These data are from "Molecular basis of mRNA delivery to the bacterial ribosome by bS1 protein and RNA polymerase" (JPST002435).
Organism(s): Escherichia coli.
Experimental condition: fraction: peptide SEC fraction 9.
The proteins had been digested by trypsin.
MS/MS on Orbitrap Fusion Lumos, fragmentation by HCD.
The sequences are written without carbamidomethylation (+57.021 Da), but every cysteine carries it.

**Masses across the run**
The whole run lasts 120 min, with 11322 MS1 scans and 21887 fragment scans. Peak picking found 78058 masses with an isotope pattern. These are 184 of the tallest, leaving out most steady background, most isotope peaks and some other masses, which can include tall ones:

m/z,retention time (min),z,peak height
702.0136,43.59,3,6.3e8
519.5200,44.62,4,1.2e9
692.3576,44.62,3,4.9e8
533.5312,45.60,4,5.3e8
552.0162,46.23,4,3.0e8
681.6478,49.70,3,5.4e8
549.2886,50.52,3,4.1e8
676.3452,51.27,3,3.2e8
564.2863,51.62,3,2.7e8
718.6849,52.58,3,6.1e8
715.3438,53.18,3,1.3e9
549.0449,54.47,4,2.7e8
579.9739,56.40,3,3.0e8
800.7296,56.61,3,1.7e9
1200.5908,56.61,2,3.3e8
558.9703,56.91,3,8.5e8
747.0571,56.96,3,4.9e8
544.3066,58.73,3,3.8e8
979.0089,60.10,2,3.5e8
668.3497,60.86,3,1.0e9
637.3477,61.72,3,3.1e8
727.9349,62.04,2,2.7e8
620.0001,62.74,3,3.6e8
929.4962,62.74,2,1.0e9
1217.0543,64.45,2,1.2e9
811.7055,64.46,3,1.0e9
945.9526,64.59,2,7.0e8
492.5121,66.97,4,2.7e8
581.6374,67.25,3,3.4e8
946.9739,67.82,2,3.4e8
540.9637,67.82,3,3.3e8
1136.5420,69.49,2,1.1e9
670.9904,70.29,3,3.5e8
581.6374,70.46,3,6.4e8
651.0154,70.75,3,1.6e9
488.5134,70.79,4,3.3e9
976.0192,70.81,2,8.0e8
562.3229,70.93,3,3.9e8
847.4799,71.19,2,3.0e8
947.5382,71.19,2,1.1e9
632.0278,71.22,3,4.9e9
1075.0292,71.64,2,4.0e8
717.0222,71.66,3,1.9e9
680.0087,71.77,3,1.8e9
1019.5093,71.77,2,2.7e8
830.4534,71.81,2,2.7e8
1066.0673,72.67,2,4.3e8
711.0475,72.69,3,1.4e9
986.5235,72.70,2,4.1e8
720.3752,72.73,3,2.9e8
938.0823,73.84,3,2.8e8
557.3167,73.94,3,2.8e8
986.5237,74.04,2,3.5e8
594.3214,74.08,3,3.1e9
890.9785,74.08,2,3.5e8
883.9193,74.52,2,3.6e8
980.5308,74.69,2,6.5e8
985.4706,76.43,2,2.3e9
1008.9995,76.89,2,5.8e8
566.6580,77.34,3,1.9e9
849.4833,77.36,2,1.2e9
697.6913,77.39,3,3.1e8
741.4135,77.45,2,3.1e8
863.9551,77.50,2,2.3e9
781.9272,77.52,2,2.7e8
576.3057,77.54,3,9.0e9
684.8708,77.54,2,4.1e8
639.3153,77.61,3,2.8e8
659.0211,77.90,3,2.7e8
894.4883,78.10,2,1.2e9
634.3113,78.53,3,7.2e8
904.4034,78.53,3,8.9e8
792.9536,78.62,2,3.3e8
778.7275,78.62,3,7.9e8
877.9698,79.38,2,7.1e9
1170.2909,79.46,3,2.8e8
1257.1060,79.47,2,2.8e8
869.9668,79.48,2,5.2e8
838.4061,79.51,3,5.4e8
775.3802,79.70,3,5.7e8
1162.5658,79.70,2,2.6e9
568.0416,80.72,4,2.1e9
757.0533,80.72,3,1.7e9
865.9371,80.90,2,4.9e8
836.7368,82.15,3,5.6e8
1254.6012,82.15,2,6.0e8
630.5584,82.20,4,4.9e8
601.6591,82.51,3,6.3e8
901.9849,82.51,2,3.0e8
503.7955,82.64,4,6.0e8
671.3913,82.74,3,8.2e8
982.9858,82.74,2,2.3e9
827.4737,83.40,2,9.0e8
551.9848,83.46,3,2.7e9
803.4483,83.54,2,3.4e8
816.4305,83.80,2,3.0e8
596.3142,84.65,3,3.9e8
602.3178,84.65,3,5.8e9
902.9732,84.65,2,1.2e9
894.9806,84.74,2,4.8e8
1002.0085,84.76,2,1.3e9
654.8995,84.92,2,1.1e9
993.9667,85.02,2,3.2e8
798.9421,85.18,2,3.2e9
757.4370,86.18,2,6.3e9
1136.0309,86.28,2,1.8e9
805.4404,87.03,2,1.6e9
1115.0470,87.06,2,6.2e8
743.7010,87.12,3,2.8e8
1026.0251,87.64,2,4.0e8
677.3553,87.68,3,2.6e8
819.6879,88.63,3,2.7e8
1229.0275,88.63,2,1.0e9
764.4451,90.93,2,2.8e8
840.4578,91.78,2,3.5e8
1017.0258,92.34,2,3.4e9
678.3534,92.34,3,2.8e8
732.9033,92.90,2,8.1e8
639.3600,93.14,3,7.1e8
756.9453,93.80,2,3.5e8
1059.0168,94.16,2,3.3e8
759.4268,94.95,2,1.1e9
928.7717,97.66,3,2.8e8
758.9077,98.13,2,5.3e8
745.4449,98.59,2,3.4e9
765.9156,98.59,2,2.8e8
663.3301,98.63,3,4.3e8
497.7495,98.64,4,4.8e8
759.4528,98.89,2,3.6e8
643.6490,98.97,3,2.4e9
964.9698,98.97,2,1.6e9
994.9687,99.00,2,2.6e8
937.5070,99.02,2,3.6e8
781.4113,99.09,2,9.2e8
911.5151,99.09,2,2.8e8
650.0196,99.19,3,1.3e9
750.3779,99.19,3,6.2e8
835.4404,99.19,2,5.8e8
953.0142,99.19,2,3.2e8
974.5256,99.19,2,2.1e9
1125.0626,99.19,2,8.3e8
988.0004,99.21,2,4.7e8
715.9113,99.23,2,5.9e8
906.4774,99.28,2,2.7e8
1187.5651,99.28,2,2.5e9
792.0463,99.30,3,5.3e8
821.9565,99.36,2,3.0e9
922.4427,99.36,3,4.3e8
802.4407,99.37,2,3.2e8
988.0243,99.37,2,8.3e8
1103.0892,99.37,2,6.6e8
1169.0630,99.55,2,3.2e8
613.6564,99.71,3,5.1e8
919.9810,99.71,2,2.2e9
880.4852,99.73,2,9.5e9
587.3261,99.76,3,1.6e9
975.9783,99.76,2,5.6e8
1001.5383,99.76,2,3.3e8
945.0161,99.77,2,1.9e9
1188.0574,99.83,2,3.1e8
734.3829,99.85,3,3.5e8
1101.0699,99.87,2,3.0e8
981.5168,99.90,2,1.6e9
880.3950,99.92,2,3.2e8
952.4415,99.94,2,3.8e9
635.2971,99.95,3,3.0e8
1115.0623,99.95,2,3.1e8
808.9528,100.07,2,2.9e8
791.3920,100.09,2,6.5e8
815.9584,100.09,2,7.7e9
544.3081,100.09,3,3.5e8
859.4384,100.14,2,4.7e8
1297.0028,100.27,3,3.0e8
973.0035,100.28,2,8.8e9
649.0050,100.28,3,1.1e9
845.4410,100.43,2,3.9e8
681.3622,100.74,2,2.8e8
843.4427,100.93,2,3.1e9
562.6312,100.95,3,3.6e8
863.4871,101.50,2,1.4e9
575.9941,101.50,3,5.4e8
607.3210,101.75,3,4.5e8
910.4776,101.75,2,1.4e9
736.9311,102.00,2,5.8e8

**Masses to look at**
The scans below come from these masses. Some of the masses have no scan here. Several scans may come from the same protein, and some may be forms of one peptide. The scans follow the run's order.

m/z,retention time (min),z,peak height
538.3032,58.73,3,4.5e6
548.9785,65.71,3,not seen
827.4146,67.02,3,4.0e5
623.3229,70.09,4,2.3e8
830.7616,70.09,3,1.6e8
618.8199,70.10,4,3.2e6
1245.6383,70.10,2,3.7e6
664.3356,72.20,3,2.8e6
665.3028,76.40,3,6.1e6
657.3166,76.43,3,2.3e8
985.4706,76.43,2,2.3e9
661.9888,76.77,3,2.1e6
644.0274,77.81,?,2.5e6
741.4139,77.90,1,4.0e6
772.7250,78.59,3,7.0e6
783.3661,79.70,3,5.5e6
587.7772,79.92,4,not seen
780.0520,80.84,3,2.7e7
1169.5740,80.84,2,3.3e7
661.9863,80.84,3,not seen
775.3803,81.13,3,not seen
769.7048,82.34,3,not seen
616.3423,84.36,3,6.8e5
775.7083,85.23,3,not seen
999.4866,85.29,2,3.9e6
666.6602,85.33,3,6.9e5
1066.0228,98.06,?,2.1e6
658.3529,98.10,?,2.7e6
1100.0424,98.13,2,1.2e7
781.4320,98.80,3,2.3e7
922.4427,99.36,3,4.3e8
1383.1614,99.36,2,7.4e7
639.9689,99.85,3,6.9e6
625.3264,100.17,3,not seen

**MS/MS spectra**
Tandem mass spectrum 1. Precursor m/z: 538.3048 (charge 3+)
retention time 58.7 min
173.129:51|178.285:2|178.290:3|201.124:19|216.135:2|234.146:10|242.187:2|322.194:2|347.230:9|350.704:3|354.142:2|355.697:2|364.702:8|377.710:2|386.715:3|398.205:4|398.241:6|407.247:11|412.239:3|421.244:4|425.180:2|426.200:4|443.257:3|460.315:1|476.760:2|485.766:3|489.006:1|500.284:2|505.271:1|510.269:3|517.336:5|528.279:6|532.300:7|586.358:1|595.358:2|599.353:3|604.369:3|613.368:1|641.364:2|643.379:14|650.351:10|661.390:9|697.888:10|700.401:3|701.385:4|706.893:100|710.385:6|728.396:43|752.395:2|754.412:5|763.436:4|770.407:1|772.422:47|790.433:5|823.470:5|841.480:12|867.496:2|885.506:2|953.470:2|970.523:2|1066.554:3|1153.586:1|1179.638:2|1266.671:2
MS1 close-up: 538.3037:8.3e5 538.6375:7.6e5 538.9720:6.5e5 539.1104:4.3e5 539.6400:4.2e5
Best match: SLLREEIE[Dehydrated]GSGILSK
How sure: 55%
Alternatives: SLLREEIEGS[Dehydrated]GILSK [15%]
Source protein: DNA-directed RNA polymerase subunit beta (rpoB, P0A8V4), if the peptide is right
Matched peaks (first sequence): {"173.13": "a2", "201.12": "b2", "216.14": "y2-H2O", "234.15": "y2", "322.19": "y7-H2O 2+", "347.23": "y3", "355.70": "b6-H2O 2+", "364.70": "b6 2+", "377.71": "y8-H2O 2+", "386.72": "y8 2+", "412.24": "b7-H2O 2+", "421.24": "b7 2+", "443.26": "y9 2+", "460.32": "y4", "476.76": "b8 2+", "505.27": "b9 2+", "517.34": "y5", "528.28": "internal LREE", "532.30": "prec-H2O 3+", "586.36": "y6-H2O", "599.35": "b5", "604.37": "y6", "643.38": "y7-H2O", "650.35": "y12 2+", "661.39": "y7", "697.89": "y13-H2O 2+", "700.40": "a6", "706.89": "y13 2+", "710.39": "b6-H2O", "728.40": "b6", "754.41": "y8-H2O", "763.44": "y14 2+", "772.42": "y8", "823.47": "b7-H2O", "841.48": "b7", "867.50": "y9-H2O", "885.51": "y9", "1153.59": "b11", "1266.67": "b12"}

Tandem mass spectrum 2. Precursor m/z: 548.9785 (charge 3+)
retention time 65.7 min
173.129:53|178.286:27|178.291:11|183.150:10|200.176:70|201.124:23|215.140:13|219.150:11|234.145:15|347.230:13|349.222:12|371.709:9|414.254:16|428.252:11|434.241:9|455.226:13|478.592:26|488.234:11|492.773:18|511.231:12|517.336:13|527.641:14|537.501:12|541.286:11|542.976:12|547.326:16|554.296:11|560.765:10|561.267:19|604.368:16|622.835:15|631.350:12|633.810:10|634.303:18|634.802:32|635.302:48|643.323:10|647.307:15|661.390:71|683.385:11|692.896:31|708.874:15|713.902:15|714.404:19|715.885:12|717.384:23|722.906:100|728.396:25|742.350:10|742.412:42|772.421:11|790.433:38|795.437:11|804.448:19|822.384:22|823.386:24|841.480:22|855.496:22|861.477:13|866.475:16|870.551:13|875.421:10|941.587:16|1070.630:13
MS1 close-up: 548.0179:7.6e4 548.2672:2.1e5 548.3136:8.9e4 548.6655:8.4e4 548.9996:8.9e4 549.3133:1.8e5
Best match: SLLRE[Methyl]EIEGSGILSK
How sure: 35%
Alternatives: SLLREE[Methyl]IEGSGILSK [35%]; SLLR[Methyl]EEIEGSGILSK [20%]
Source protein: DNA-directed RNA polymerase subunit beta (rpoB, P0A8V4)
Matched peaks (first sequence): {"173.13": "a2", "201.12": "b2", "234.15": "y2", "347.23": "y3", "371.71": "b6 2+", "428.25": "b7 2+", "492.77": "b8 2+", "517.34": "y5", "542.98": "prec-H2O 3+", "604.37": "y6", "661.39": "y7", "713.90": "y13-H2O 2+", "714.40": "y13-H2O 2+ 13C", "722.91": "y13 2+", "742.41": "b6", "772.42": "y8-H2O", "790.43": "y8", "855.50": "b7"}

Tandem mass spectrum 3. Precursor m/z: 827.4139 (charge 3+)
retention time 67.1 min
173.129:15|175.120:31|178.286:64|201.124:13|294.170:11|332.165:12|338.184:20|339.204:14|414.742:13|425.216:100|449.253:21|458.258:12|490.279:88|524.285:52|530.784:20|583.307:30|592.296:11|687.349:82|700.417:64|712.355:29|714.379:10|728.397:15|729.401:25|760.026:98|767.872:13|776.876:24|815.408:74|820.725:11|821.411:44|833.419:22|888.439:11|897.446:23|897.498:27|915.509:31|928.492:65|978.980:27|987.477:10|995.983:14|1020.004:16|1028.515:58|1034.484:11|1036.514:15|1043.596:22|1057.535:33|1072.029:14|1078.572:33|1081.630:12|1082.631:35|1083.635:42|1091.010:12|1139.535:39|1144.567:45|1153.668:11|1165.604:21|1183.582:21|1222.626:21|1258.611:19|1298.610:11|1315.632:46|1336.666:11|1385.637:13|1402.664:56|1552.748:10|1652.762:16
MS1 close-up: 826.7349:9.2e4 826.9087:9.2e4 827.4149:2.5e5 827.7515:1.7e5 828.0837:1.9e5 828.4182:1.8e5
Best match: RSVFPIQSYSGNSELQYVSYR
How sure: 99%
Source protein: DNA-directed RNA polymerase subunit beta (rpoB, P0A8V4)
Matched peaks: {"175.12": "y1", "294.17": "b5 2+", "338.18": "y2", "339.20": "internal PIQ", "414.74": "b7 2+", "425.22": "y3", "449.25": "b8-H2O 2+", "458.26": "b8 2+", "490.28": "b4", "524.29": "y4", "530.78": "b9-H2O 2+", "583.31": "b10 2+", "687.35": "y5", "700.42": "b6", "712.36": "b13 2+", "767.87": "b14-H2O 2+", "776.88": "b14 2+", "815.41": "y6", "821.41": "prec-H2O 3+", "833.42": "b15 2+", "888.44": "b16-H2O 2+", "897.45": "b16 2+", "897.50": "b8-H2O", "915.51": "b8", "928.49": "y7", "978.98": "b17 2+", "987.48": "y17-NH3 2+", "995.98": "y17 2+", "1020.00": "b18-NH3 2+", "1028.52": "b18 2+", "1057.54": "y8", "1072.03": "b19 2+", "1078.57": "b9", "1144.57": "y9", "1165.60": "b10", "1222.63": "b11", "1258.61": "y10", "1298.61": "y11-NH3", "1315.63": "y11", "1336.67": "b12", "1385.64": "y12-NH3", "1402.66": "y12", "1552.75": "b14", "1652.76": "y14"}

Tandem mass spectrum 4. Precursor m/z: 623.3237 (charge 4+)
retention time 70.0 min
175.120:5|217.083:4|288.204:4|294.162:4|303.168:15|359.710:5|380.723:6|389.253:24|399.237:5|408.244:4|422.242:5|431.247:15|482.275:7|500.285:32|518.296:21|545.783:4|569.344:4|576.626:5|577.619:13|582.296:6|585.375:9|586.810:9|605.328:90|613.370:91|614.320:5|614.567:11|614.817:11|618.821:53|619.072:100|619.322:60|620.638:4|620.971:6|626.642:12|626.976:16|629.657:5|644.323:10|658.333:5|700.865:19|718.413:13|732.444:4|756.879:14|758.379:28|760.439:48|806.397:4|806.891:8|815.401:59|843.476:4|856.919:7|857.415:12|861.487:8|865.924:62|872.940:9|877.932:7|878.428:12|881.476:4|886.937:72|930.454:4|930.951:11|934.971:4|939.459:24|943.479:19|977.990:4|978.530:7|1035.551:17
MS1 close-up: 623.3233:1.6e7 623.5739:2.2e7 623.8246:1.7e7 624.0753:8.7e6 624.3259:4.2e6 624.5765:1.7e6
Best match: RIETLFTNDLDHGPYISETLR
How sure: 99%
Source protein: DNA-directed RNA polymerase subunit beta (rpoB, P0A8V4)
Matched peaks: {"175.12": "y1", "217.08": "internal SE", "288.20": "y2", "294.16": "y5-H2O 2+", "303.17": "y5 2+", "359.71": "y6 2+", "380.72": "b6 2+", "389.25": "y3", "399.24": "b3", "422.24": "b7-H2O 2+", "431.25": "b7 2+", "482.28": "b4-H2O", "500.29": "b4", "518.30": "y4", "545.78": "b9 2+", "577.62": "y15 3+", "585.38": "a5", "586.81": "y10 2+", "605.33": "y5", "613.37": "b5", "618.82": "prec-H2O 4+", "619.07": "prec-NH3 4+", "619.32": "prec-NH3 4+ 13C", "626.64": "y16 3+", "626.98": "y16 3+ 13C", "644.32": "y11 2+", "658.33": "b17 3+", "700.87": "y12 2+", "718.41": "y6", "732.44": "a6", "756.88": "b13 2+", "758.38": "y13 2+", "760.44": "b6", "806.40": "y14-H2O 2+", "806.89": "y14-NH3 2+", "815.40": "y14 2+", "843.48": "b7-H2O", "856.92": "y15-H2O 2+", "857.42": "y15-NH3 2+", "861.49": "b7", "865.92": "y15 2+", "877.93": "b15-H2O 2+", "878.43": "b15-NH3 2+", "881.48": "y7", "886.94": "b15 2+", "930.45": "y16-H2O 2+", "930.95": "y16-NH3 2+", "934.97": "b16-NH3 2+", "939.46": "y16 2+", "943.48": "b16 2+", "977.99": "b17-H2O 2+", "978.53": "y8", "1035.55": "y9"}

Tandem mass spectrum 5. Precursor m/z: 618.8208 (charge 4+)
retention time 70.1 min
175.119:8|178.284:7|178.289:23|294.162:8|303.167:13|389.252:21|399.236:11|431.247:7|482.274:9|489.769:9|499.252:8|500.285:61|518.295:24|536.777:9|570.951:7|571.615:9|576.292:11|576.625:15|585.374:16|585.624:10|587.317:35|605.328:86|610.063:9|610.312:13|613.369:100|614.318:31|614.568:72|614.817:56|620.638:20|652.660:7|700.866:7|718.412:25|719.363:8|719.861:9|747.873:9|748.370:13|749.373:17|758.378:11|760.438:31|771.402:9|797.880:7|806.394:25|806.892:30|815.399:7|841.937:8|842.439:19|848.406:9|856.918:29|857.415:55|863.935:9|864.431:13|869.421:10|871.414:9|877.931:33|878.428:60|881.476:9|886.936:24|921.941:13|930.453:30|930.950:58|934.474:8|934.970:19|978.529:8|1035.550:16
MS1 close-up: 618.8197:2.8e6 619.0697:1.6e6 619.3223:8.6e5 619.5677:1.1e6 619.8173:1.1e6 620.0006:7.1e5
Against scan 4, this peptide measures about 18.01 Da lighter. The peaks in common include that scan's y4, y5, y5 2+, y6, y7, y8, y9 and y12 2+. Moved by the same mass, divided by the ion's charge: scan 4's b9 2+ to 536.78, b13 2+ to 747.87, b15 2+ to 877.93, b16 2+ to 934.47, y13 2+ to 749.37.
Best match: RIETLFTND[Dehydrated]LDHGPYISETLR
How sure: 75%
Alternatives: RIETLFT[Dehydrated]NDLDHGPYISETLR [10%]
Source protein: DNA-directed RNA polymerase subunit beta (rpoB, P0A8V4)
Matched peaks (first sequence): {"175.12": "y1", "294.16": "y5-H2O 2+", "303.17": "y5 2+", "389.25": "y3", "399.24": "b3", "431.25": "b7 2+", "482.27": "b4-H2O", "489.77": "y8 2+", "500.29": "b4", "518.30": "y4", "536.78": "b9 2+", "571.62": "y15 3+", "585.37": "a5", "585.62": "b15 3+", "587.32": "y5-H2O", "605.33": "y5", "613.37": "b5", "614.32": "prec-H2O 4+", "614.57": "prec-NH3 4+", "614.82": "prec-NH3 4+ 13C", "620.64": "y16 3+", "700.87": "y12 2+", "718.41": "y6", "719.36": "b12 2+", "719.86": "b12 2+ 13C", "747.87": "b13 2+", "748.37": "b13 2+ 13C", "749.37": "y13 2+", "760.44": "b6", "797.88": "y14-NH3 2+", "806.39": "y14 2+", "806.89": "y14 2+ 13C", "848.41": "y15-NH3 2+", "856.92": "y15 2+", "857.42": "y15 2+ 13C", "869.42": "b15-NH3 2+", "877.93": "b15 2+", "878.43": "b15 2+ 13C", "881.48": "y7", "921.94": "y16-NH3 2+", "930.45": "y16 2+", "930.95": "y16 2+ 13C", "934.47": "b16 2+", "978.53": "y8", "1035.55": "y9"}

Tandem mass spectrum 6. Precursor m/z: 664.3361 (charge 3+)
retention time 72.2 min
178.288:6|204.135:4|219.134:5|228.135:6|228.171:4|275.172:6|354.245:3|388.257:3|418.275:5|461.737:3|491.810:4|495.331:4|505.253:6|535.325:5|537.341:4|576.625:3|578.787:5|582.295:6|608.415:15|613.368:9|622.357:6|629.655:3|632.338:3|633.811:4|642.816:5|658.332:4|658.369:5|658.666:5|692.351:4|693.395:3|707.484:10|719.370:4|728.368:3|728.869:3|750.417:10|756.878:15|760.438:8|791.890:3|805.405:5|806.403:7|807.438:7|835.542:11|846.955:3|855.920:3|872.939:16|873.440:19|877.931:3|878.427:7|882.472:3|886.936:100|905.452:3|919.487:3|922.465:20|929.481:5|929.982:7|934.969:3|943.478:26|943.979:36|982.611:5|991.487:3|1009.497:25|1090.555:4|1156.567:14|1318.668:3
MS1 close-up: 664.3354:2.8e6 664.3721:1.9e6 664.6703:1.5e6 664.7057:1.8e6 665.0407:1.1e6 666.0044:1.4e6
Relative to scan 4, this peptide measures about 499.28 Da lighter. Shared peaks include that scan's b5, b6, b13 2+, b15 2+ and b16 2+. Moved by the same mass: that scan's y6 to 219.13 (y2 here).
Best match: RIETLFTNDLDHGPYIS
How sure: 99%
Source protein: DNA-directed RNA polymerase subunit beta (rpoB, P0A8V4)
Matched peaks: {"219.13": "y2", "613.37": "b5", "658.33": "prec-H2O 3+", "658.67": "prec-NH3 3+", "728.37": "b12 2+", "728.87": "b12 2+ 13C", "756.88": "b13 2+", "760.44": "b6", "805.41": "b14 2+", "877.93": "b15-H2O 2+", "878.43": "b15-NH3 2+", "886.94": "b15 2+", "934.97": "b16-NH3 2+", "943.48": "b16 2+", "943.98": "b16 2+ 13C", "1090.56": "b9", "1318.67": "b11"}

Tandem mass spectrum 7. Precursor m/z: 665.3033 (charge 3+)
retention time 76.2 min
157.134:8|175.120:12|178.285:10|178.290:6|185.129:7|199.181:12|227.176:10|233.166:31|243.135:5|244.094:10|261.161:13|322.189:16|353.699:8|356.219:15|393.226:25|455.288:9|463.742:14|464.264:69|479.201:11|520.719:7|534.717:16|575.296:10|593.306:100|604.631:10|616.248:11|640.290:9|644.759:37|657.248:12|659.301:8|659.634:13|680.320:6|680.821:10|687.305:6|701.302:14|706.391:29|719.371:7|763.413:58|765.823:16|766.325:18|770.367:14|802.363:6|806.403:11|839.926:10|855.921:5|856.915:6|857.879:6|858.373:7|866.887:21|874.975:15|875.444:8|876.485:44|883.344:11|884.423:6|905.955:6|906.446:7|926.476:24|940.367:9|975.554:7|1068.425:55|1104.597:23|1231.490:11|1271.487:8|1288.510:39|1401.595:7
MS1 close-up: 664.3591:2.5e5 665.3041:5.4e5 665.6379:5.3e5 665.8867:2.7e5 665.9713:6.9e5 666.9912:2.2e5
Best match: FIEQDPEGQYGLEAAFR with an aluminium ion in place of three protons (+23.958 Da) (unlocalised)
How sure: 90%
Source protein: DNA-directed RNA polymerase subunit beta (rpoB, P0A8V4)
Matched peaks: {"175.12": "y1", "233.17": "a2", "243.14": "internal IE", "261.16": "b2", "322.19": "y2", "353.70": "y6 2+", "393.23": "y3", "463.74": "y8 2+", "464.26": "y4", "575.30": "y5-H2O", "593.31": "y5", "657.25": "b5", "659.30": "prec-H2O 3+", "659.63": "prec-NH3 3+", "706.39": "y6", "763.41": "y7", "858.37": "y15-H2O 2+", "883.34": "b7", "926.48": "y8", "940.37": "b8", "1068.43": "b9", "1231.49": "b10", "1271.49": "b11-NH3", "1288.51": "b11", "1401.60": "b12"}

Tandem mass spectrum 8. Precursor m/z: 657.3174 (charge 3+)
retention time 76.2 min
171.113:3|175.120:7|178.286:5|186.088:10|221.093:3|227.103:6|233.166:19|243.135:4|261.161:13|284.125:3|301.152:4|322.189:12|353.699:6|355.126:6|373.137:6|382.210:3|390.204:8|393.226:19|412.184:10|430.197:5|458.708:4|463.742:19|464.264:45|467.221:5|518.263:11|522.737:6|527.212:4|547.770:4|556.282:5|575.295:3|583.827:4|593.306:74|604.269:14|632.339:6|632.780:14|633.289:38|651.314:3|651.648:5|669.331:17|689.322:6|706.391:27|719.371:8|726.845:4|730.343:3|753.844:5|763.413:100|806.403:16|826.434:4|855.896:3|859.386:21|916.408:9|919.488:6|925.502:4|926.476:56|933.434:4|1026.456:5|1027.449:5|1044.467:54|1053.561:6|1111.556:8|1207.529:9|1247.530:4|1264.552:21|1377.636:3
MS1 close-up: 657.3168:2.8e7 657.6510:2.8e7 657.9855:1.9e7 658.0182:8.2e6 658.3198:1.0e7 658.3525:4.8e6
Against scan 7, the neutral mass is about 23.96 Da lighter. The peaks in common include scan 7's y3, y4, y5, y6, y6 2+, y7, y8 and y8 2+. Shifted by that mass: that scan's b5 to 633.29, b7 to 859.39, b8 to 916.41, b9 to 1044.47, b10 to 1207.53.
Best match: FIEQDPEGQYGLEAAFR
How sure: 99%
Source protein: DNA-directed RNA polymerase subunit beta (rpoB, P0A8V4)
Matched peaks: {"171.11": "internal GL", "175.12": "y1", "186.09": "internal GQ", "221.09": "internal YG", "227.10": "internal PE", "233.17": "a2", "243.14": "internal IE", "261.16": "b2", "284.13": "internal PEG", "322.19": "y2", "353.70": "y6 2+", "355.13": "internal EQD-H2O", "373.14": "internal EQD", "382.21": "y7 2+", "390.20": "b3", "393.23": "y3", "412.18": "internal PEGQ", "463.74": "y8 2+", "464.26": "y4", "518.26": "b4", "547.77": "y10-NH3 2+", "556.28": "y10 2+", "575.30": "y5-H2O", "593.31": "y5", "633.29": "b5", "651.31": "prec-H2O 3+", "651.65": "prec-NH3 3+", "669.33": "y12 2+", "706.39": "y6", "726.85": "y13 2+", "730.34": "b6", "763.41": "y7", "859.39": "b7", "916.41": "b8", "926.48": "y8", "1026.46": "b9-H2O", "1027.45": "b9-NH3", "1044.47": "b9", "1111.56": "y10", "1207.53": "b10", "1247.53": "b11-NH3", "1264.55": "b11", "1377.64": "b12"}
Probably co-isolated: AIVQLEDGVQISSGDTLAR, charge 3, m/z 658.02; its peaks: y6 632.34, y7 719.37, y8 806.40, b8 826.43, y9 919.49, b9 925.50, b10 1053.56

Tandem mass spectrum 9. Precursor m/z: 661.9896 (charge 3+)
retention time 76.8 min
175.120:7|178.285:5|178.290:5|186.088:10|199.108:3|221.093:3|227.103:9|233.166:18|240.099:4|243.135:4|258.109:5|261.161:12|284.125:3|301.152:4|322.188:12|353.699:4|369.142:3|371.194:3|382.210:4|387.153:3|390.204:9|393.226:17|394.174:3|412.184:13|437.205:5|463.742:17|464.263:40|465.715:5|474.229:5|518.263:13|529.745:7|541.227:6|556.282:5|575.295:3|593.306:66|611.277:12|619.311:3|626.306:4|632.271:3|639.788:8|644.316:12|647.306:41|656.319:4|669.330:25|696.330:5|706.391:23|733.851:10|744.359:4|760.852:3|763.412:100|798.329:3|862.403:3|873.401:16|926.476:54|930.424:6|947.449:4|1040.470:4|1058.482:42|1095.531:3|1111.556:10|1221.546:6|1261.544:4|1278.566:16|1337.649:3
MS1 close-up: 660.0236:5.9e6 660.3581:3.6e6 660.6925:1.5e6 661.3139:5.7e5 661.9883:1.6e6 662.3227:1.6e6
Best match: unassigned

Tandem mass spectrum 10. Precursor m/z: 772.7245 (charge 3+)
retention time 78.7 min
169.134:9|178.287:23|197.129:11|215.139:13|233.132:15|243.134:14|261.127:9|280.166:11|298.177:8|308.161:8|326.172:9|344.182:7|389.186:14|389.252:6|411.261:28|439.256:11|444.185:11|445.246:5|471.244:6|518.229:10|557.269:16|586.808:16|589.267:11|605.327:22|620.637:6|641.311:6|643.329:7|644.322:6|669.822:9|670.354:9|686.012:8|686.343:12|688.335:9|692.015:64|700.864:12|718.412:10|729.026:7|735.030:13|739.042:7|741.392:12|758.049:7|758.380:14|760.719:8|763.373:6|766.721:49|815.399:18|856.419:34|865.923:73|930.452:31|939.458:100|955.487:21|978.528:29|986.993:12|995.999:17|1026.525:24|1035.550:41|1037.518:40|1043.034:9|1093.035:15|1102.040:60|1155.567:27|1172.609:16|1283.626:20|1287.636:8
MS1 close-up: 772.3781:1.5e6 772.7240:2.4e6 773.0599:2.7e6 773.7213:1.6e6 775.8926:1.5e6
Against scan 4, this peptide measures about 174.11 Da lighter. The peaks in common include that scan's y9, y10 2+, y11 2+, y12 2+, y13 2+, y14 2+, y15 2+ and y16 2+. Shifted by that mass, divided by the ion's charge: scan 4's b4 to 326.17 (b3 here), b5 to 439.26 (b4 here), b13 2+ to 669.82 (b12 2+ here), b16 2+ to 856.42 (b15 2+ here).
Best match: IET[Dehydrated]LFTNDLDHGPYISETLR
How sure: 85%
Source protein: DNA-directed RNA polymerase subunit beta (rpoB, P0A8V4)
Matched peaks: {"169.13": "internal T[Dehydrated]L-CO", "197.13": "internal T[Dehydrated]L", "215.14": "a2", "243.13": "b2", "298.18": "a3", "308.16": "b3-H2O", "326.17": "b3", "344.18": "internal ETL", "389.25": "y3", "411.26": "a4", "439.26": "b4", "445.25": "internal T[Dehydrated]LFT", "586.81": "y10 2+", "605.33": "y5", "641.31": "b11 2+", "644.32": "y11 2+", "669.82": "b12 2+", "692.02": "y18 3+", "700.86": "y12 2+", "718.41": "y6", "735.03": "y19 3+", "758.38": "y13 2+", "766.72": "prec-H2O 3+", "815.40": "y14 2+", "856.42": "b15 2+", "865.92": "y15 2+", "930.45": "y16-H2O 2+", "939.46": "y16 2+", "978.53": "y8", "986.99": "y17-H2O 2+", "996.00": "y17 2+", "1035.55": "y9", "1037.52": "y18 2+", "1093.04": "y19-H2O 2+", "1102.04": "y19 2+", "1172.61": "y10", "1287.64": "y11"}

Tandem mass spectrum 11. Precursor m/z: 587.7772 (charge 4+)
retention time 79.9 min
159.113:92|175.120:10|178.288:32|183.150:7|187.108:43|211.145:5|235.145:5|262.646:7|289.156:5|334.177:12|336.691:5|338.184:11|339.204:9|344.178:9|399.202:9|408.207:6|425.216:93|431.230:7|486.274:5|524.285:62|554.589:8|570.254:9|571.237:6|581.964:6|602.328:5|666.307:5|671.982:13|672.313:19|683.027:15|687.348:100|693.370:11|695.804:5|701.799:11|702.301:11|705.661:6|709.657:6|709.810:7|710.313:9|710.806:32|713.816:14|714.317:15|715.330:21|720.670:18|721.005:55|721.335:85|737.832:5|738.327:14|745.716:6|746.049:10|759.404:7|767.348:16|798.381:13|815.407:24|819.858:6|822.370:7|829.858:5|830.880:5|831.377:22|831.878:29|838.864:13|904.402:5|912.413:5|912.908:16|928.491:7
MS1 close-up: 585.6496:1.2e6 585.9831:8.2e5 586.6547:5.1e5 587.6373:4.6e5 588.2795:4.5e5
Compared with scan 3, the neutral mass is about 132.14 Da lighter. Recurring here: that scan's y1, y2, y3, y4, y5, y6 and y7.
Best match: SVFPIQSYSGNSELQYVSYR with an aluminium ion in place of three protons (+23.958 Da) (unlocalised)
How sure: 90%
Source protein: DNA-directed RNA polymerase subunit beta (rpoB, P0A8V4)
Matched peaks: {"159.11": "a2", "175.12": "y1", "183.15": "internal PI-CO", "187.11": "b2", "211.15": "internal PI", "262.65": "y4 2+", "334.18": "b3", "338.18": "y2", "339.20": "internal PIQ", "344.18": "y5 2+", "399.20": "y6-H2O 2+", "408.21": "y6 2+", "425.22": "y3", "431.23": "b4", "486.27": "internal FPIQ", "524.29": "y4", "687.35": "y5", "713.82": "y12 2+", "714.32": "y12 2+ 13C", "759.40": "b7", "798.38": "y6-NH3", "815.41": "y6", "829.86": "y14-H2O 2+", "838.86": "y14 2+", "928.49": "y7"}

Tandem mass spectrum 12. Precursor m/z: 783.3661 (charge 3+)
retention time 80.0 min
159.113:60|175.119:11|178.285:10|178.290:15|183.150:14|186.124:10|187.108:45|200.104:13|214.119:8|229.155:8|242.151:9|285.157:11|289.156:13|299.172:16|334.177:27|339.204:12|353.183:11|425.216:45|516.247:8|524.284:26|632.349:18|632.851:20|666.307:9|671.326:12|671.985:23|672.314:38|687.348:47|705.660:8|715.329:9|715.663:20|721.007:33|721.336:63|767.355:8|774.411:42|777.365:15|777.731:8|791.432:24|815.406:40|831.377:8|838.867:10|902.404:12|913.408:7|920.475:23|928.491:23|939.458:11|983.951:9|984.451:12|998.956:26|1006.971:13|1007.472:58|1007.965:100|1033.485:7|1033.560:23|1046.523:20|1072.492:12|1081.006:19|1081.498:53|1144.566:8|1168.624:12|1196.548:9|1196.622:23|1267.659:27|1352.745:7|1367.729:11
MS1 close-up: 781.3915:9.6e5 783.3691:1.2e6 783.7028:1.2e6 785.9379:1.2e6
The same neutral mass as scan 11, at another charge and at about the same time. The peaks in common include that scan's b3, y1, y3, y4, y5, y6, y7 and y14 2+.
Best match: SVFPIQSYSGNSELQYVSYR plus an aluminium ion in place of three protons (+23.958 Da), site not determined
How sure: 90%
Source protein: DNA-directed RNA polymerase subunit beta (rpoB, P0A8V4)
Matched peaks: {"159.11": "a2", "175.12": "y1", "187.11": "b2", "242.15": "internal IQ", "334.18": "b3", "339.20": "internal PIQ", "425.22": "y3", "524.28": "y4", "672.31": "y17 3+", "687.35": "y5", "721.34": "y18 3+", "777.37": "prec-H2O 3+", "815.41": "y6", "838.87": "y14 2+", "928.49": "y7", "998.96": "y17-H2O 2+", "1007.97": "y17 2+", "1072.49": "y18-H2O 2+", "1081.50": "y8"}

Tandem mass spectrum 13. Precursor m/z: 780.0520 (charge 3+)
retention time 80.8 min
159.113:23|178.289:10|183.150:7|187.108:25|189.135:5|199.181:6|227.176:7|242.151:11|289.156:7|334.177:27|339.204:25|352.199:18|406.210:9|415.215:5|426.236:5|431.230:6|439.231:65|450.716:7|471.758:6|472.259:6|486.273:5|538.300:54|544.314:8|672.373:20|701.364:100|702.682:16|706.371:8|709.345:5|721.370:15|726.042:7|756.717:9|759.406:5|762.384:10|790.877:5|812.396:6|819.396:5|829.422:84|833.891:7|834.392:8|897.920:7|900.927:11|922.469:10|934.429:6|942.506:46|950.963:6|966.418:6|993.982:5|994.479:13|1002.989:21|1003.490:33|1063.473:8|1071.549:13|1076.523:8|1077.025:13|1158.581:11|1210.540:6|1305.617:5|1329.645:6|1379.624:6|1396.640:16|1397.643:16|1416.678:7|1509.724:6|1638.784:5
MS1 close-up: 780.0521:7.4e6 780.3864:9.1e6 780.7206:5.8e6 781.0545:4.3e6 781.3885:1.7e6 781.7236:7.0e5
Against scan 12, this peptide measures about 9.94 Da lighter. Recurring here: scan 12's b2 and b3. Moved by the same mass, divided by the ion's charge: that scan's y8 to 1071.55, y14 2+ to 833.89, y17 2+ to 1002.99.
Best match: SVFPIQSYSGNSELQYVSYR[Methyl]
How sure: 90%
Source protein: DNA-directed RNA polymerase subunit beta (rpoB, P0A8V4)
Matched peaks: {"159.11": "a2", "187.11": "b2", "189.14": "y1", "242.15": "internal IQ", "334.18": "b3", "339.20": "internal PIQ", "352.20": "y2", "406.21": "y6-H2O 2+", "415.22": "y6 2+", "426.24": "internal PIQS", "431.23": "b4", "439.23": "y3", "471.76": "y7 2+", "472.26": "y7 2+ 13C", "486.27": "internal FPIQ", "538.30": "y4", "544.31": "b5", "672.37": "b6", "701.36": "y5", "759.41": "b7", "812.40": "y6-NH3", "829.42": "y6", "833.89": "y14 2+", "834.39": "y14 2+ 13C", "897.92": "y15 2+", "922.47": "b8", "942.51": "y7", "993.98": "y17-H2O 2+", "994.48": "y17-NH3 2+", "1002.99": "y17 2+", "1003.49": "y17 2+ 13C", "1071.55": "y8", "1076.52": "y18 2+", "1077.03": "y18 2+ 13C", "1158.58": "y9", "1329.65": "y11", "1379.62": "b13-NH3", "1396.64": "b13", "1397.64": "b13 13C", "1416.68": "y12", "1509.72": "b14"}

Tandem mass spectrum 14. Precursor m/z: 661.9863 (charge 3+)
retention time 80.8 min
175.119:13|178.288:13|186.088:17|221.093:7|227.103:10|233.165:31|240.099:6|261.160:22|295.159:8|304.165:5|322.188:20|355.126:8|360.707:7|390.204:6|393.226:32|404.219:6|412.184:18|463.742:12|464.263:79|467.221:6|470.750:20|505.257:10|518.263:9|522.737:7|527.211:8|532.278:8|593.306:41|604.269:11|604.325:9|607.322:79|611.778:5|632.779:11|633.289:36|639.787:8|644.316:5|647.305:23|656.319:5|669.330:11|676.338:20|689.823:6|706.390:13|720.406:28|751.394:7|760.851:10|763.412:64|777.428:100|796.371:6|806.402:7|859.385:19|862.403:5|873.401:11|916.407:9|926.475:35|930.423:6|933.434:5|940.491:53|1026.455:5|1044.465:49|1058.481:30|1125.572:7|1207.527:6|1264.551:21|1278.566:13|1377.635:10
Against scan 8, this peptide measures about 14.01 Da heavier. Recurring here: that scan's b9, b10, b11, b12, y1, y2, y3 and y4. Shifted by that mass, divided by the ion's charge: scan 8's y5 to 607.32, y6 to 720.41, y6 2+ to 360.71, y7 to 777.43, y8 to 940.49.
Best match: FIEQDPEGQYGLE[Methyl]AAFR
How sure: 90%
Source protein: DNA-directed RNA polymerase subunit beta (rpoB, P0A8V4)
Matched peaks: {"175.12": "y1", "186.09": "internal GQ", "221.09": "internal YG", "227.10": "internal PE", "233.17": "a2", "261.16": "b2", "295.16": "y5-H2O 2+", "304.17": "y5 2+", "322.19": "y2", "360.71": "y6 2+", "390.20": "b3", "393.23": "y3", "412.18": "internal PEGQ", "464.26": "y4", "470.75": "y8 2+", "518.26": "b4", "607.32": "y5", "633.29": "b5", "656.32": "prec-NH3 3+", "676.34": "y12 2+", "720.41": "y6", "777.43": "y7", "859.39": "b7", "862.40": "y15 2+", "916.41": "b8", "940.49": "y8", "1026.46": "b9-H2O", "1044.47": "b9", "1125.57": "y10", "1207.53": "b10", "1264.55": "b11", "1377.64": "b12"}

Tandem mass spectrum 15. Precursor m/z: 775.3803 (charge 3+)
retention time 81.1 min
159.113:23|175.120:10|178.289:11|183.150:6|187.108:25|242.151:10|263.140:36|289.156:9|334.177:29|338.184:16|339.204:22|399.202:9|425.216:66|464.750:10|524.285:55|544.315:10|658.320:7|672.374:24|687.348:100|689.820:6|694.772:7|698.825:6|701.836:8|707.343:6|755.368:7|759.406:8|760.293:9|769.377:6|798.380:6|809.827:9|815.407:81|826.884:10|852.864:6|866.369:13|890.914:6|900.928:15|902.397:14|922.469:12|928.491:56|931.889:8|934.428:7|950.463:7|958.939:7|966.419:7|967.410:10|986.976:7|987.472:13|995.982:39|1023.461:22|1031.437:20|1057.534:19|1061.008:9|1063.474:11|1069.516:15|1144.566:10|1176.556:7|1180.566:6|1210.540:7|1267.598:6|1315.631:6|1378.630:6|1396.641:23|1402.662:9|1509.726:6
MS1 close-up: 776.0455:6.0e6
Against scan 13, the neutral mass is about 14.02 Da lighter. Shared peaks include that scan's b2, b3, b5, b6, b7, b8, b13 and b14. Shifted by that mass: scan 13's y1 to 175.12, y2 to 338.18, y3 to 425.22, y4 to 524.29, y5 to 687.35.
Best match: SVFPIQSYSGNSELQYVSYR
How sure: 99%
Source protein: DNA-directed RNA polymerase subunit beta (rpoB, P0A8V4)
Matched peaks: {"159.11": "a2", "175.12": "y1", "187.11": "b2", "242.15": "internal IQ", "263.14": "internal YV", "334.18": "b3", "338.18": "y2", "339.20": "internal PIQ", "399.20": "y6-H2O 2+", "425.22": "y3", "464.75": "y7 2+", "524.29": "y4", "544.32": "b5", "658.32": "y11 2+", "672.37": "b6", "687.35": "y5", "701.84": "y12 2+", "759.41": "b7", "769.38": "prec-H2O 3+", "798.38": "y6-NH3", "815.41": "y6", "826.88": "y14 2+", "890.91": "y15 2+", "922.47": "b8", "928.49": "y7", "986.98": "y17-H2O 2+", "987.47": "y17-NH3 2+", "995.98": "y17 2+", "1057.53": "y8", "1061.01": "y18-NH3 2+", "1069.52": "y18 2+", "1144.57": "y9", "1180.57": "b11", "1267.60": "b12", "1315.63": "y11", "1378.63": "b13-H2O", "1396.64": "b13", "1402.66": "y12", "1509.73": "b14"}

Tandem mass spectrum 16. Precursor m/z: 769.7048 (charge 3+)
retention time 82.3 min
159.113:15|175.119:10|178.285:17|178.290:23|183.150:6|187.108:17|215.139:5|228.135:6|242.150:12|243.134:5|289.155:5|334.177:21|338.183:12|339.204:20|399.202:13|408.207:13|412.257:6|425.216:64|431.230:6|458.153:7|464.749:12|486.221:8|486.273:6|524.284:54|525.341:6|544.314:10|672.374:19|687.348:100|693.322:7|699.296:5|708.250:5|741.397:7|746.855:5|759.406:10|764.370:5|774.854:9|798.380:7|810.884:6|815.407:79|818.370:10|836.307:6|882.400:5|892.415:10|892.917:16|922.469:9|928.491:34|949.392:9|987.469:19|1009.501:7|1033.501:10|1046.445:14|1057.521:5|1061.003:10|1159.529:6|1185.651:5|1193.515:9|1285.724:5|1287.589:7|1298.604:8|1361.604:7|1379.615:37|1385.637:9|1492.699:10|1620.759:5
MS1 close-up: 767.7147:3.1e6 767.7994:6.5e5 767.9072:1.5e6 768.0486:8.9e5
Against scan 15, the neutral mass is about 17.03 Da lighter. The peaks in common include that scan's y1, y2, y3, y4, y5, y6, y7 and y7 2+. Moved by the same mass, divided by the ion's charge: that scan's b13 to 1379.62, b14 to 1492.70, y11 to 1298.60, y12 to 1385.64, y12 2+ to 693.32.
Best match: SVFPIQSYSGN[Ammonia-loss]SELQYVSYR
How sure: 70%
Source protein: DNA-directed RNA polymerase subunit beta (rpoB, P0A8V4), if the peptide is right
Matched peaks: {"159.11": "a2", "175.12": "y1", "187.11": "b2", "215.14": "internal EL-CO", "242.15": "internal IQ", "243.13": "internal EL", "334.18": "b3", "338.18": "y2", "339.20": "internal PIQ", "399.20": "y6-H2O 2+", "408.21": "y6 2+", "425.22": "y3", "431.23": "b4", "464.75": "y7 2+", "486.27": "internal FPIQ", "524.28": "y4", "544.31": "b5", "672.37": "b6", "687.35": "y5", "693.32": "y12 2+", "741.40": "b7-H2O", "759.41": "b7", "774.85": "y13 2+", "798.38": "y6-NH3", "815.41": "y6", "818.37": "y14 2+", "882.40": "y15 2+", "922.47": "b8", "928.49": "y7", "987.47": "y17 2+", "1009.50": "b9", "1061.00": "y18 2+", "1298.60": "y11", "1361.60": "b13-H2O", "1379.62": "b13", "1385.64": "y12", "1492.70": "b14", "1620.76": "b15"}

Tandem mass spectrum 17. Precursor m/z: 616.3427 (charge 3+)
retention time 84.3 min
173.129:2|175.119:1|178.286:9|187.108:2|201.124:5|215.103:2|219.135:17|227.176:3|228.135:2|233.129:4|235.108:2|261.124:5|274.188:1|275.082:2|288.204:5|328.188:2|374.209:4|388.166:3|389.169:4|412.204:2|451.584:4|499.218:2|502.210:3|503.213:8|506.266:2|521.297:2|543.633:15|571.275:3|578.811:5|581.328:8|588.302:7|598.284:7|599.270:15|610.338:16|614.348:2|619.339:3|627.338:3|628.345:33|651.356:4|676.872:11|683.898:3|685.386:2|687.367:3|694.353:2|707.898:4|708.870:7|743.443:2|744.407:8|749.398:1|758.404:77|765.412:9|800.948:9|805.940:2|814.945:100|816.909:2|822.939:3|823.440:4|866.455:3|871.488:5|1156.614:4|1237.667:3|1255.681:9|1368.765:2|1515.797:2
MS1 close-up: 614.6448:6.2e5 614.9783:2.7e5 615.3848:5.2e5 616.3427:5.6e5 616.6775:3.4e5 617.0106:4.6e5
Best match: DFGKRPQVLDVPYLLS
How sure: 90%
Source protein: DNA-directed RNA polymerase subunit beta (rpoB, P0A8V4)
Matched peaks: {"187.11": "internal DV-CO", "201.12": "y2-H2O", "215.10": "internal DV", "219.14": "y2", "227.18": "internal LL", "228.14": "internal QV", "233.13": "internal PY-CO", "235.11": "a2", "261.12": "internal PY", "328.19": "internal VLD", "374.21": "internal PYL", "521.30": "b9 2+", "578.81": "b10 2+", "610.34": "prec-H2O 3+", "619.34": "b11-H2O 2+", "628.35": "b11 2+", "676.87": "b12 2+", "749.40": "b13-H2O 2+", "758.40": "b13 2+", "805.94": "b14-H2O 2+", "814.95": "b14 2+", "871.49": "b15 2+", "1156.61": "b10", "1237.67": "b11-H2O", "1255.68": "b11", "1515.80": "b13"}

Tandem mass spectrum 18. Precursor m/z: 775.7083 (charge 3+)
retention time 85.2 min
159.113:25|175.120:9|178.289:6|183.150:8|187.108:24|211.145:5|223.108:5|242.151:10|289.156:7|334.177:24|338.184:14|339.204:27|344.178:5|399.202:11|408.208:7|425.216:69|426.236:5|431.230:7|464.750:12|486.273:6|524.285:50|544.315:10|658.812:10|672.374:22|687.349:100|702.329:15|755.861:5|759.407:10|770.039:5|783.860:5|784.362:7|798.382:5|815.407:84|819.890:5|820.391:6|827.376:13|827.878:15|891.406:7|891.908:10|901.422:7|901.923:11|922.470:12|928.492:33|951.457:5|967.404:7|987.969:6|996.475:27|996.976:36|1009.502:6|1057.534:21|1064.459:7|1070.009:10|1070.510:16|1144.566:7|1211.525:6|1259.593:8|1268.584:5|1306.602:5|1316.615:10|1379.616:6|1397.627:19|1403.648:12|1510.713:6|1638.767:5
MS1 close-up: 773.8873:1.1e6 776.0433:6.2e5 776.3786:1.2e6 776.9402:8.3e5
Relative to scan 15, the neutral mass is about 0.98 Da heavier. The peaks in common include scan 15's y3, y4, y5, y6, y7, y7 2+, y8 and y9. Shifted by that mass, divided by the ion's charge: scan 15's b12 to 1268.58, b13 to 1397.63, b14 to 1510.71, y11 to 1316.62, y11 2+ to 658.81.
Best match: SVFPIQSYSGN[Deamidated]SELQYVSYR
How sure: 98%
Source protein: DNA-directed RNA polymerase subunit beta (rpoB, P0A8V4)
Matched peaks: {"159.11": "a2", "175.12": "y1", "183.15": "internal PI-CO", "187.11": "b2", "211.15": "internal PI", "242.15": "internal IQ", "334.18": "b3", "338.18": "y2", "339.20": "internal PIQ", "344.18": "y5 2+", "399.20": "y6-H2O 2+", "408.21": "y6 2+", "425.22": "y3", "426.24": "internal PIQS", "431.23": "b4", "464.75": "y7 2+", "486.27": "internal FPIQ", "524.29": "y4", "544.32": "b5", "658.81": "y11 2+", "672.37": "b6", "687.35": "y5", "702.33": "y12 2+", "759.41": "b7", "770.04": "prec-NH3 3+", "783.86": "y13 2+", "784.36": "y13 2+ 13C", "798.38": "y6-NH3", "815.41": "y6", "827.38": "y14 2+", "827.88": "y14 2+ 13C", "891.41": "y15 2+", "891.91": "y15 2+ 13C", "922.47": "b8", "928.49": "y7", "987.97": "y17-NH3 2+", "996.48": "y17 2+", "996.98": "y17 2+ 13C", "1009.50": "b9", "1057.53": "y8", "1070.01": "y18 2+", "1070.51": "y18 2+ 13C", "1144.57": "y9", "1259.59": "y10", "1268.58": "b12", "1316.62": "y11", "1379.62": "b13-H2O", "1397.63": "b13", "1403.65": "y12", "1510.71": "b14", "1638.77": "b15"}

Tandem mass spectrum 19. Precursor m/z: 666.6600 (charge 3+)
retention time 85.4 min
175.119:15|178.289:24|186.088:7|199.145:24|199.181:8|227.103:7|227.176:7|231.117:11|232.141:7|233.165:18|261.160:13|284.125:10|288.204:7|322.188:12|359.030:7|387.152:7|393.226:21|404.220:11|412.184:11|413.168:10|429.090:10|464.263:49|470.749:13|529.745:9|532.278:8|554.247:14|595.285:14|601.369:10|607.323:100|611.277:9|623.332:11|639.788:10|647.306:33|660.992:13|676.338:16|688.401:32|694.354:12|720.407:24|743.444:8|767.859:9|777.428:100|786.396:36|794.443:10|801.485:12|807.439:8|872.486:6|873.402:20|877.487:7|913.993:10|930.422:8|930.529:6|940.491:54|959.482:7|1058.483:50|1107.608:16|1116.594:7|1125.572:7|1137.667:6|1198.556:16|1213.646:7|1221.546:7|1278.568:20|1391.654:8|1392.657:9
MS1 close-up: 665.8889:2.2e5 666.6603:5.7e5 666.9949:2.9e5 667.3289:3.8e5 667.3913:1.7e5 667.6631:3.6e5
Against scan 14, the neutral mass is about 14.02 Da heavier. Recurring here: scan 14's y4, y5, y6, y7, y8, y8 2+, y10 and y12 2+. Shifted by that mass: that scan's b3 to 404.22, b4 to 532.28, b5 to 647.31, b7 to 873.40, b8 to 930.42.
Best match: FIE[Methyl]QDPEGQYGLE[Methyl]AAFR
How sure: 90%
Source protein: DNA-directed RNA polymerase subunit beta (rpoB, P0A8V4)
Matched peaks: {"175.12": "y1", "186.09": "internal GQ", "227.10": "internal PE", "233.17": "a2", "261.16": "b2", "284.13": "internal PEG", "322.19": "y2", "387.15": "internal E[Methyl]QD", "393.23": "y3", "404.22": "b3", "412.18": "internal PEGQ", "464.26": "y4", "470.75": "y8 2+", "532.28": "b4", "607.32": "y5", "647.31": "b5", "676.34": "y12 2+", "720.41": "y6", "777.43": "y7", "873.40": "b7", "930.42": "b8", "940.49": "y8", "1058.48": "b9", "1125.57": "y10", "1221.55": "b10", "1278.57": "b11", "1391.65": "b12", "1392.66": "b12 13C"}

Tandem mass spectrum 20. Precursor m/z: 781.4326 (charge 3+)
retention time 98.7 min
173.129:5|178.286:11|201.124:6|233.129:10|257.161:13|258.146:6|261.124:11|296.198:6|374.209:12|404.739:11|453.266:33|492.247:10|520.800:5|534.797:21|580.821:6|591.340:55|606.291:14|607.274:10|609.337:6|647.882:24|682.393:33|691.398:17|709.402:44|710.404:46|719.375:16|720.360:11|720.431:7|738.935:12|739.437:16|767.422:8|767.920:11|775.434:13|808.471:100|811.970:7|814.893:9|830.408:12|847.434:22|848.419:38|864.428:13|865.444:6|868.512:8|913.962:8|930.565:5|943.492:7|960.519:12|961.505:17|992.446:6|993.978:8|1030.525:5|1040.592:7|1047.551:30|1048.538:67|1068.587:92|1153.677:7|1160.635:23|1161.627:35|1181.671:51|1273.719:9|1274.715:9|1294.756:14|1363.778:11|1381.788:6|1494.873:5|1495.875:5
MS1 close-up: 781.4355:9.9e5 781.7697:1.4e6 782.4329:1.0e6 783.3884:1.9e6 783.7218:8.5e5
Best match: RPQVLDVPYLLSIQLDSFQ[Ammonia-loss]K
How sure: 40%
Source protein: DNA-directed RNA polymerase subunit beta (rpoB, P0A8V4), if the peptide is right
Matched peaks: {"173.13": "internal LS-CO", "201.12": "internal LS", "233.13": "internal PY-CO", "258.15": "y2", "261.12": "internal PY", "374.21": "internal PYL", "404.74": "b7 2+", "453.27": "b8 2+", "492.25": "y4", "534.80": "b9 2+", "591.34": "b10 2+", "607.27": "y5", "647.88": "b11 2+", "682.39": "b12-H2O 2+", "691.40": "b12 2+", "709.40": "b6", "720.36": "y6", "738.94": "b13-H2O 2+", "739.44": "b13-H2O 2+ 13C", "767.92": "y13 2+", "775.43": "prec-H2O 3+", "808.47": "b7", "811.97": "b14 2+", "830.41": "y7-H2O", "848.42": "y7", "868.51": "b15 2+", "943.49": "y8-H2O", "961.51": "y8", "1030.53": "y9-H2O", "1040.59": "a9", "1048.54": "y9", "1068.59": "b9", "1153.68": "a10", "1161.63": "y10", "1181.67": "b10", "1274.72": "y11", "1294.76": "b11", "1363.78": "b12-H2O", "1381.79": "b12", "1494.87": "b13", "1495.88": "b13 13C"}

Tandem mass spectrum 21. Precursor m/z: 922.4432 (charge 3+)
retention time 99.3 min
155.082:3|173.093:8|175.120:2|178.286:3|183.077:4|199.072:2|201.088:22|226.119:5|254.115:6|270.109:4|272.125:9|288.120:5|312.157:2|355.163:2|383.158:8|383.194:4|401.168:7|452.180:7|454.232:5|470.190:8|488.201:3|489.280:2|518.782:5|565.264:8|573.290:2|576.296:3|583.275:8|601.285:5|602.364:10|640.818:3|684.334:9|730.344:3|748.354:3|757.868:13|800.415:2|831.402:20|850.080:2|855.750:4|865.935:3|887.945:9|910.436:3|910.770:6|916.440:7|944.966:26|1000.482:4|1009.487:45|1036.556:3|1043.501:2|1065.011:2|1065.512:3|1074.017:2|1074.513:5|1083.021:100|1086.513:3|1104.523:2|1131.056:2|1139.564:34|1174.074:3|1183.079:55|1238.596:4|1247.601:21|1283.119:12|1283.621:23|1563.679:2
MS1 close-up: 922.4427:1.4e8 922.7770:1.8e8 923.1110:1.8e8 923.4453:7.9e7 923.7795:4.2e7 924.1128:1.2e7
Best match: EAAESLFENLFFSEDRYDLSAVGR
How sure: 99%
Source protein: DNA-directed RNA polymerase subunit beta (rpoB, P0A8V4)
Matched peaks: {"173.09": "a2", "175.12": "y1", "183.08": "b2-H2O", "201.09": "b2", "254.12": "b3-H2O", "270.11": "internal AES-H2O", "272.13": "b3", "288.12": "internal AES", "383.16": "b4-H2O", "401.17": "b4", "470.19": "b5-H2O", "488.20": "b5", "489.28": "y5", "518.78": "y9 2+", "573.29": "a6", "576.30": "y10 2+", "583.28": "b6-H2O", "601.29": "b6", "602.36": "y6", "640.82": "y11 2+", "684.33": "y12 2+", "730.34": "b7-H2O", "748.35": "b7", "757.87": "y13 2+", "831.40": "y14 2+", "855.75": "y22 3+", "887.95": "y15 2+", "916.44": "prec-H2O 3+", "944.97": "y16 2+", "1000.48": "y17-H2O 2+", "1009.49": "y17 2+", "1036.56": "y9", "1074.02": "y18-H2O 2+", "1074.51": "y18-NH3 2+", "1083.02": "y18 2+", "1086.51": "b10-H2O", "1104.52": "b10", "1131.06": "y19-NH3 2+", "1139.56": "y19 2+", "1174.07": "y20-H2O 2+", "1183.08": "y20 2+", "1238.60": "y21-H2O 2+", "1247.60": "y21 2+", "1283.12": "y22 2+", "1283.62": "y22 2+ 13C"}

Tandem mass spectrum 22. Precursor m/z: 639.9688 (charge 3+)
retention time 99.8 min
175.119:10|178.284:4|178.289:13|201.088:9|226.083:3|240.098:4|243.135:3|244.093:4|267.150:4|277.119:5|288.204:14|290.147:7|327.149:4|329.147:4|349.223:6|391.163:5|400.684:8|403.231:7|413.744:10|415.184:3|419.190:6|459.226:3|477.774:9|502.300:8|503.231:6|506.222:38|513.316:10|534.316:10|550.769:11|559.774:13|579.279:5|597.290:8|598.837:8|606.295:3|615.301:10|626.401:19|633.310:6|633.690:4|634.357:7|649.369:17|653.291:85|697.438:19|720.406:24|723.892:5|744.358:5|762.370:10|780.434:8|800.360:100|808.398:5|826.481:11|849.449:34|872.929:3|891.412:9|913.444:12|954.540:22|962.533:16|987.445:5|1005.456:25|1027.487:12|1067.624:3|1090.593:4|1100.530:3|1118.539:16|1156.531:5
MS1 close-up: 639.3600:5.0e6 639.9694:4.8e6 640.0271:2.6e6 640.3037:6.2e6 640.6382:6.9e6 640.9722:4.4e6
Best match: EAAE[Methyl]SLFENLFFSEDR
How sure: 75%
Alternatives: E[Methyl]AAESLFENLFFSEDR [10%]
Source protein: DNA-directed RNA polymerase subunit beta (rpoB, P0A8V4)
Matched peaks (first sequence): {"175.12": "y1", "201.09": "b2", "226.08": "internal EN-H2O", "244.09": "internal EN", "277.12": "internal FE", "290.15": "y2", "327.15": "y5 2+", "391.16": "internal FEN", "400.68": "y6 2+", "415.18": "b4", "419.19": "y3", "506.22": "y4", "597.29": "b6-H2O", "615.30": "b6", "653.29": "y5", "744.36": "b7-H2O", "762.37": "b7", "800.36": "y6", "891.41": "b8", "913.44": "y7", "987.45": "b9-H2O", "1005.46": "b9", "1027.49": "y8", "1100.53": "b10-H2O", "1118.54": "b10", "1156.53": "y9"}

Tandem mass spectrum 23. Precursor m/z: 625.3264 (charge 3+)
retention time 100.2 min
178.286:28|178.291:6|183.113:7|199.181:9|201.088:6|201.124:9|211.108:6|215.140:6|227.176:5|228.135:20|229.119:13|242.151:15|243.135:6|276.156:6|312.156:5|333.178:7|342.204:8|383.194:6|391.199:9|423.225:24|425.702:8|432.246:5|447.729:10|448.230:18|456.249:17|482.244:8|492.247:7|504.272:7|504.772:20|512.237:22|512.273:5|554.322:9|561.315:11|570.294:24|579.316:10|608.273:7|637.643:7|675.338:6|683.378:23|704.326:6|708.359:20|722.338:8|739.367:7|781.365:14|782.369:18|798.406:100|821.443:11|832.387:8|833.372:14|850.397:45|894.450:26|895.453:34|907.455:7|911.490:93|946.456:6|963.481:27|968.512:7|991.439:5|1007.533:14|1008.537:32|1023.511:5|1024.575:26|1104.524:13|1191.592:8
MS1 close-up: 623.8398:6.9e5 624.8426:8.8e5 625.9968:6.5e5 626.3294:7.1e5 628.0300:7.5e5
Best match: LNYTTEQILDLFFEK
How sure: 99%
Source protein: DNA-directed RNA polymerase subunit beta (rpoB, P0A8V4)
Matched peaks: {"199.18": "internal IL-CO", "201.12": "internal LD-CO", "211.11": "b2-NH3", "227.18": "internal IL", "228.14": "b2", "229.12": "internal LD", "242.15": "internal QI", "276.16": "y2", "342.20": "internal ILD", "391.20": "b3", "423.23": "y3", "456.25": "y7 2+", "492.25": "b4", "570.29": "y4", "683.38": "y5", "704.33": "b6-H2O", "722.34": "b6", "798.41": "y6", "832.39": "b7-H2O", "833.37": "b7-NH3", "850.40": "b7", "911.49": "y7", "946.46": "b8-NH3", "963.48": "b8", "1024.58": "y8", "1191.59": "b10"}

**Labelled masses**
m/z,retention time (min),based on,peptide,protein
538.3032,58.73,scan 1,SLLREEIE[Dehydrated]GSGILSK (uncertain),"rpoB, if the peptide is right"
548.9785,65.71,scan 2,SLLRE[Methyl]EIEGSGILSK (site uncertain),rpoB
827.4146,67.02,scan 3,RSVFPIQSYSGNSELQYVSYR,rpoB
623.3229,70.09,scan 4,RIETLFTNDLDHGPYISETLR,rpoB
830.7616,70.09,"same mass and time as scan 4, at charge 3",RIETLFTNDLDHGPYISETLR,rpoB
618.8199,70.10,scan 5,RIETLFTND[Dehydrated]LDHGPYISETLR (site uncertain),rpoB
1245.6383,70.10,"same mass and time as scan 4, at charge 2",RIETLFTNDLDHGPYISETLR,rpoB
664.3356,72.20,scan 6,RIETLFTNDLDHGPYIS,rpoB
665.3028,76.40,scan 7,"FIEQDPEGQYGLEAAFR plus an aluminium ion in place of three protons (+23.958 Da), site not determined",rpoB
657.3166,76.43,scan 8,FIEQDPEGQYGLEAAFR,rpoB
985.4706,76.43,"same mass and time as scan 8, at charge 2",FIEQDPEGQYGLEAAFR,rpoB
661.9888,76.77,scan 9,unlabelled,-
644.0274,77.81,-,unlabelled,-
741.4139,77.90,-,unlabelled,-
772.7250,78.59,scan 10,IET[Dehydrated]LFTNDLDHGPYISETLR,rpoB
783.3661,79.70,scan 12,SVFPIQSYSGNSELQYVSYR with an aluminium ion in place of three protons (+23.958 Da) (unlocalised),rpoB
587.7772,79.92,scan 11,SVFPIQSYSGNSELQYVSYR with an aluminium ion in place of three protons (+23.958 Da) (unlocalised),rpoB
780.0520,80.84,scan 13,SVFPIQSYSGNSELQYVSYR[Methyl],rpoB
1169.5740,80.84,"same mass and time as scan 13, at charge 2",SVFPIQSYSGNSELQYVSYR[Methyl],rpoB
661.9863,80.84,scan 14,FIEQDPEGQYGLE[Methyl]AAFR,rpoB
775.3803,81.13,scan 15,SVFPIQSYSGNSELQYVSYR,rpoB
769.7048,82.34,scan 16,SVFPIQSYSGN[Ammonia-loss]SELQYVSYR (uncertain),"rpoB, if the peptide is right"
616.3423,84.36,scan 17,DFGKRPQVLDVPYLLS,rpoB
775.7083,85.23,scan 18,SVFPIQSYSGN[Deamidated]SELQYVSYR,rpoB
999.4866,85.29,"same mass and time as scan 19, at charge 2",FIE[Methyl]QDPEGQYGLE[Methyl]AAFR,rpoB
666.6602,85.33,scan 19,FIE[Methyl]QDPEGQYGLE[Methyl]AAFR,rpoB
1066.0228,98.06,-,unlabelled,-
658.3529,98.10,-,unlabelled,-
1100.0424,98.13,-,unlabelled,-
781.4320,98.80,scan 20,RPQVLDVPYLLSIQLDSFQ[Ammonia-loss]K (only a guess),"rpoB, if the peptide is right"
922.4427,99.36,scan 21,EAAESLFENLFFSEDRYDLSAVGR,rpoB
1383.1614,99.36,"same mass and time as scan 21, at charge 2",EAAESLFENLFFSEDRYDLSAVGR,rpoB
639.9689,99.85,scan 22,EAAE[Methyl]SLFENLFFSEDR (site uncertain),rpoB
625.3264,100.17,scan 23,LNYTTEQILDLFFEK,rpoB

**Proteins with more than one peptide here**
- Scans 2, 3, 4, 5, 6, 7, 8, 10, 11, 12, 13, 14, 15, 17, 18, 19, 21, 22 and 23: 11 peptides of DNA-directed RNA polymerase subunit beta (rpoB, P0A8V4). These scans cover residues 14-29, 38-74, 213-227, 332-352, 379-402 and 408-422 of its 1342 residues. Scans 1, 16 and 20 may belong here too.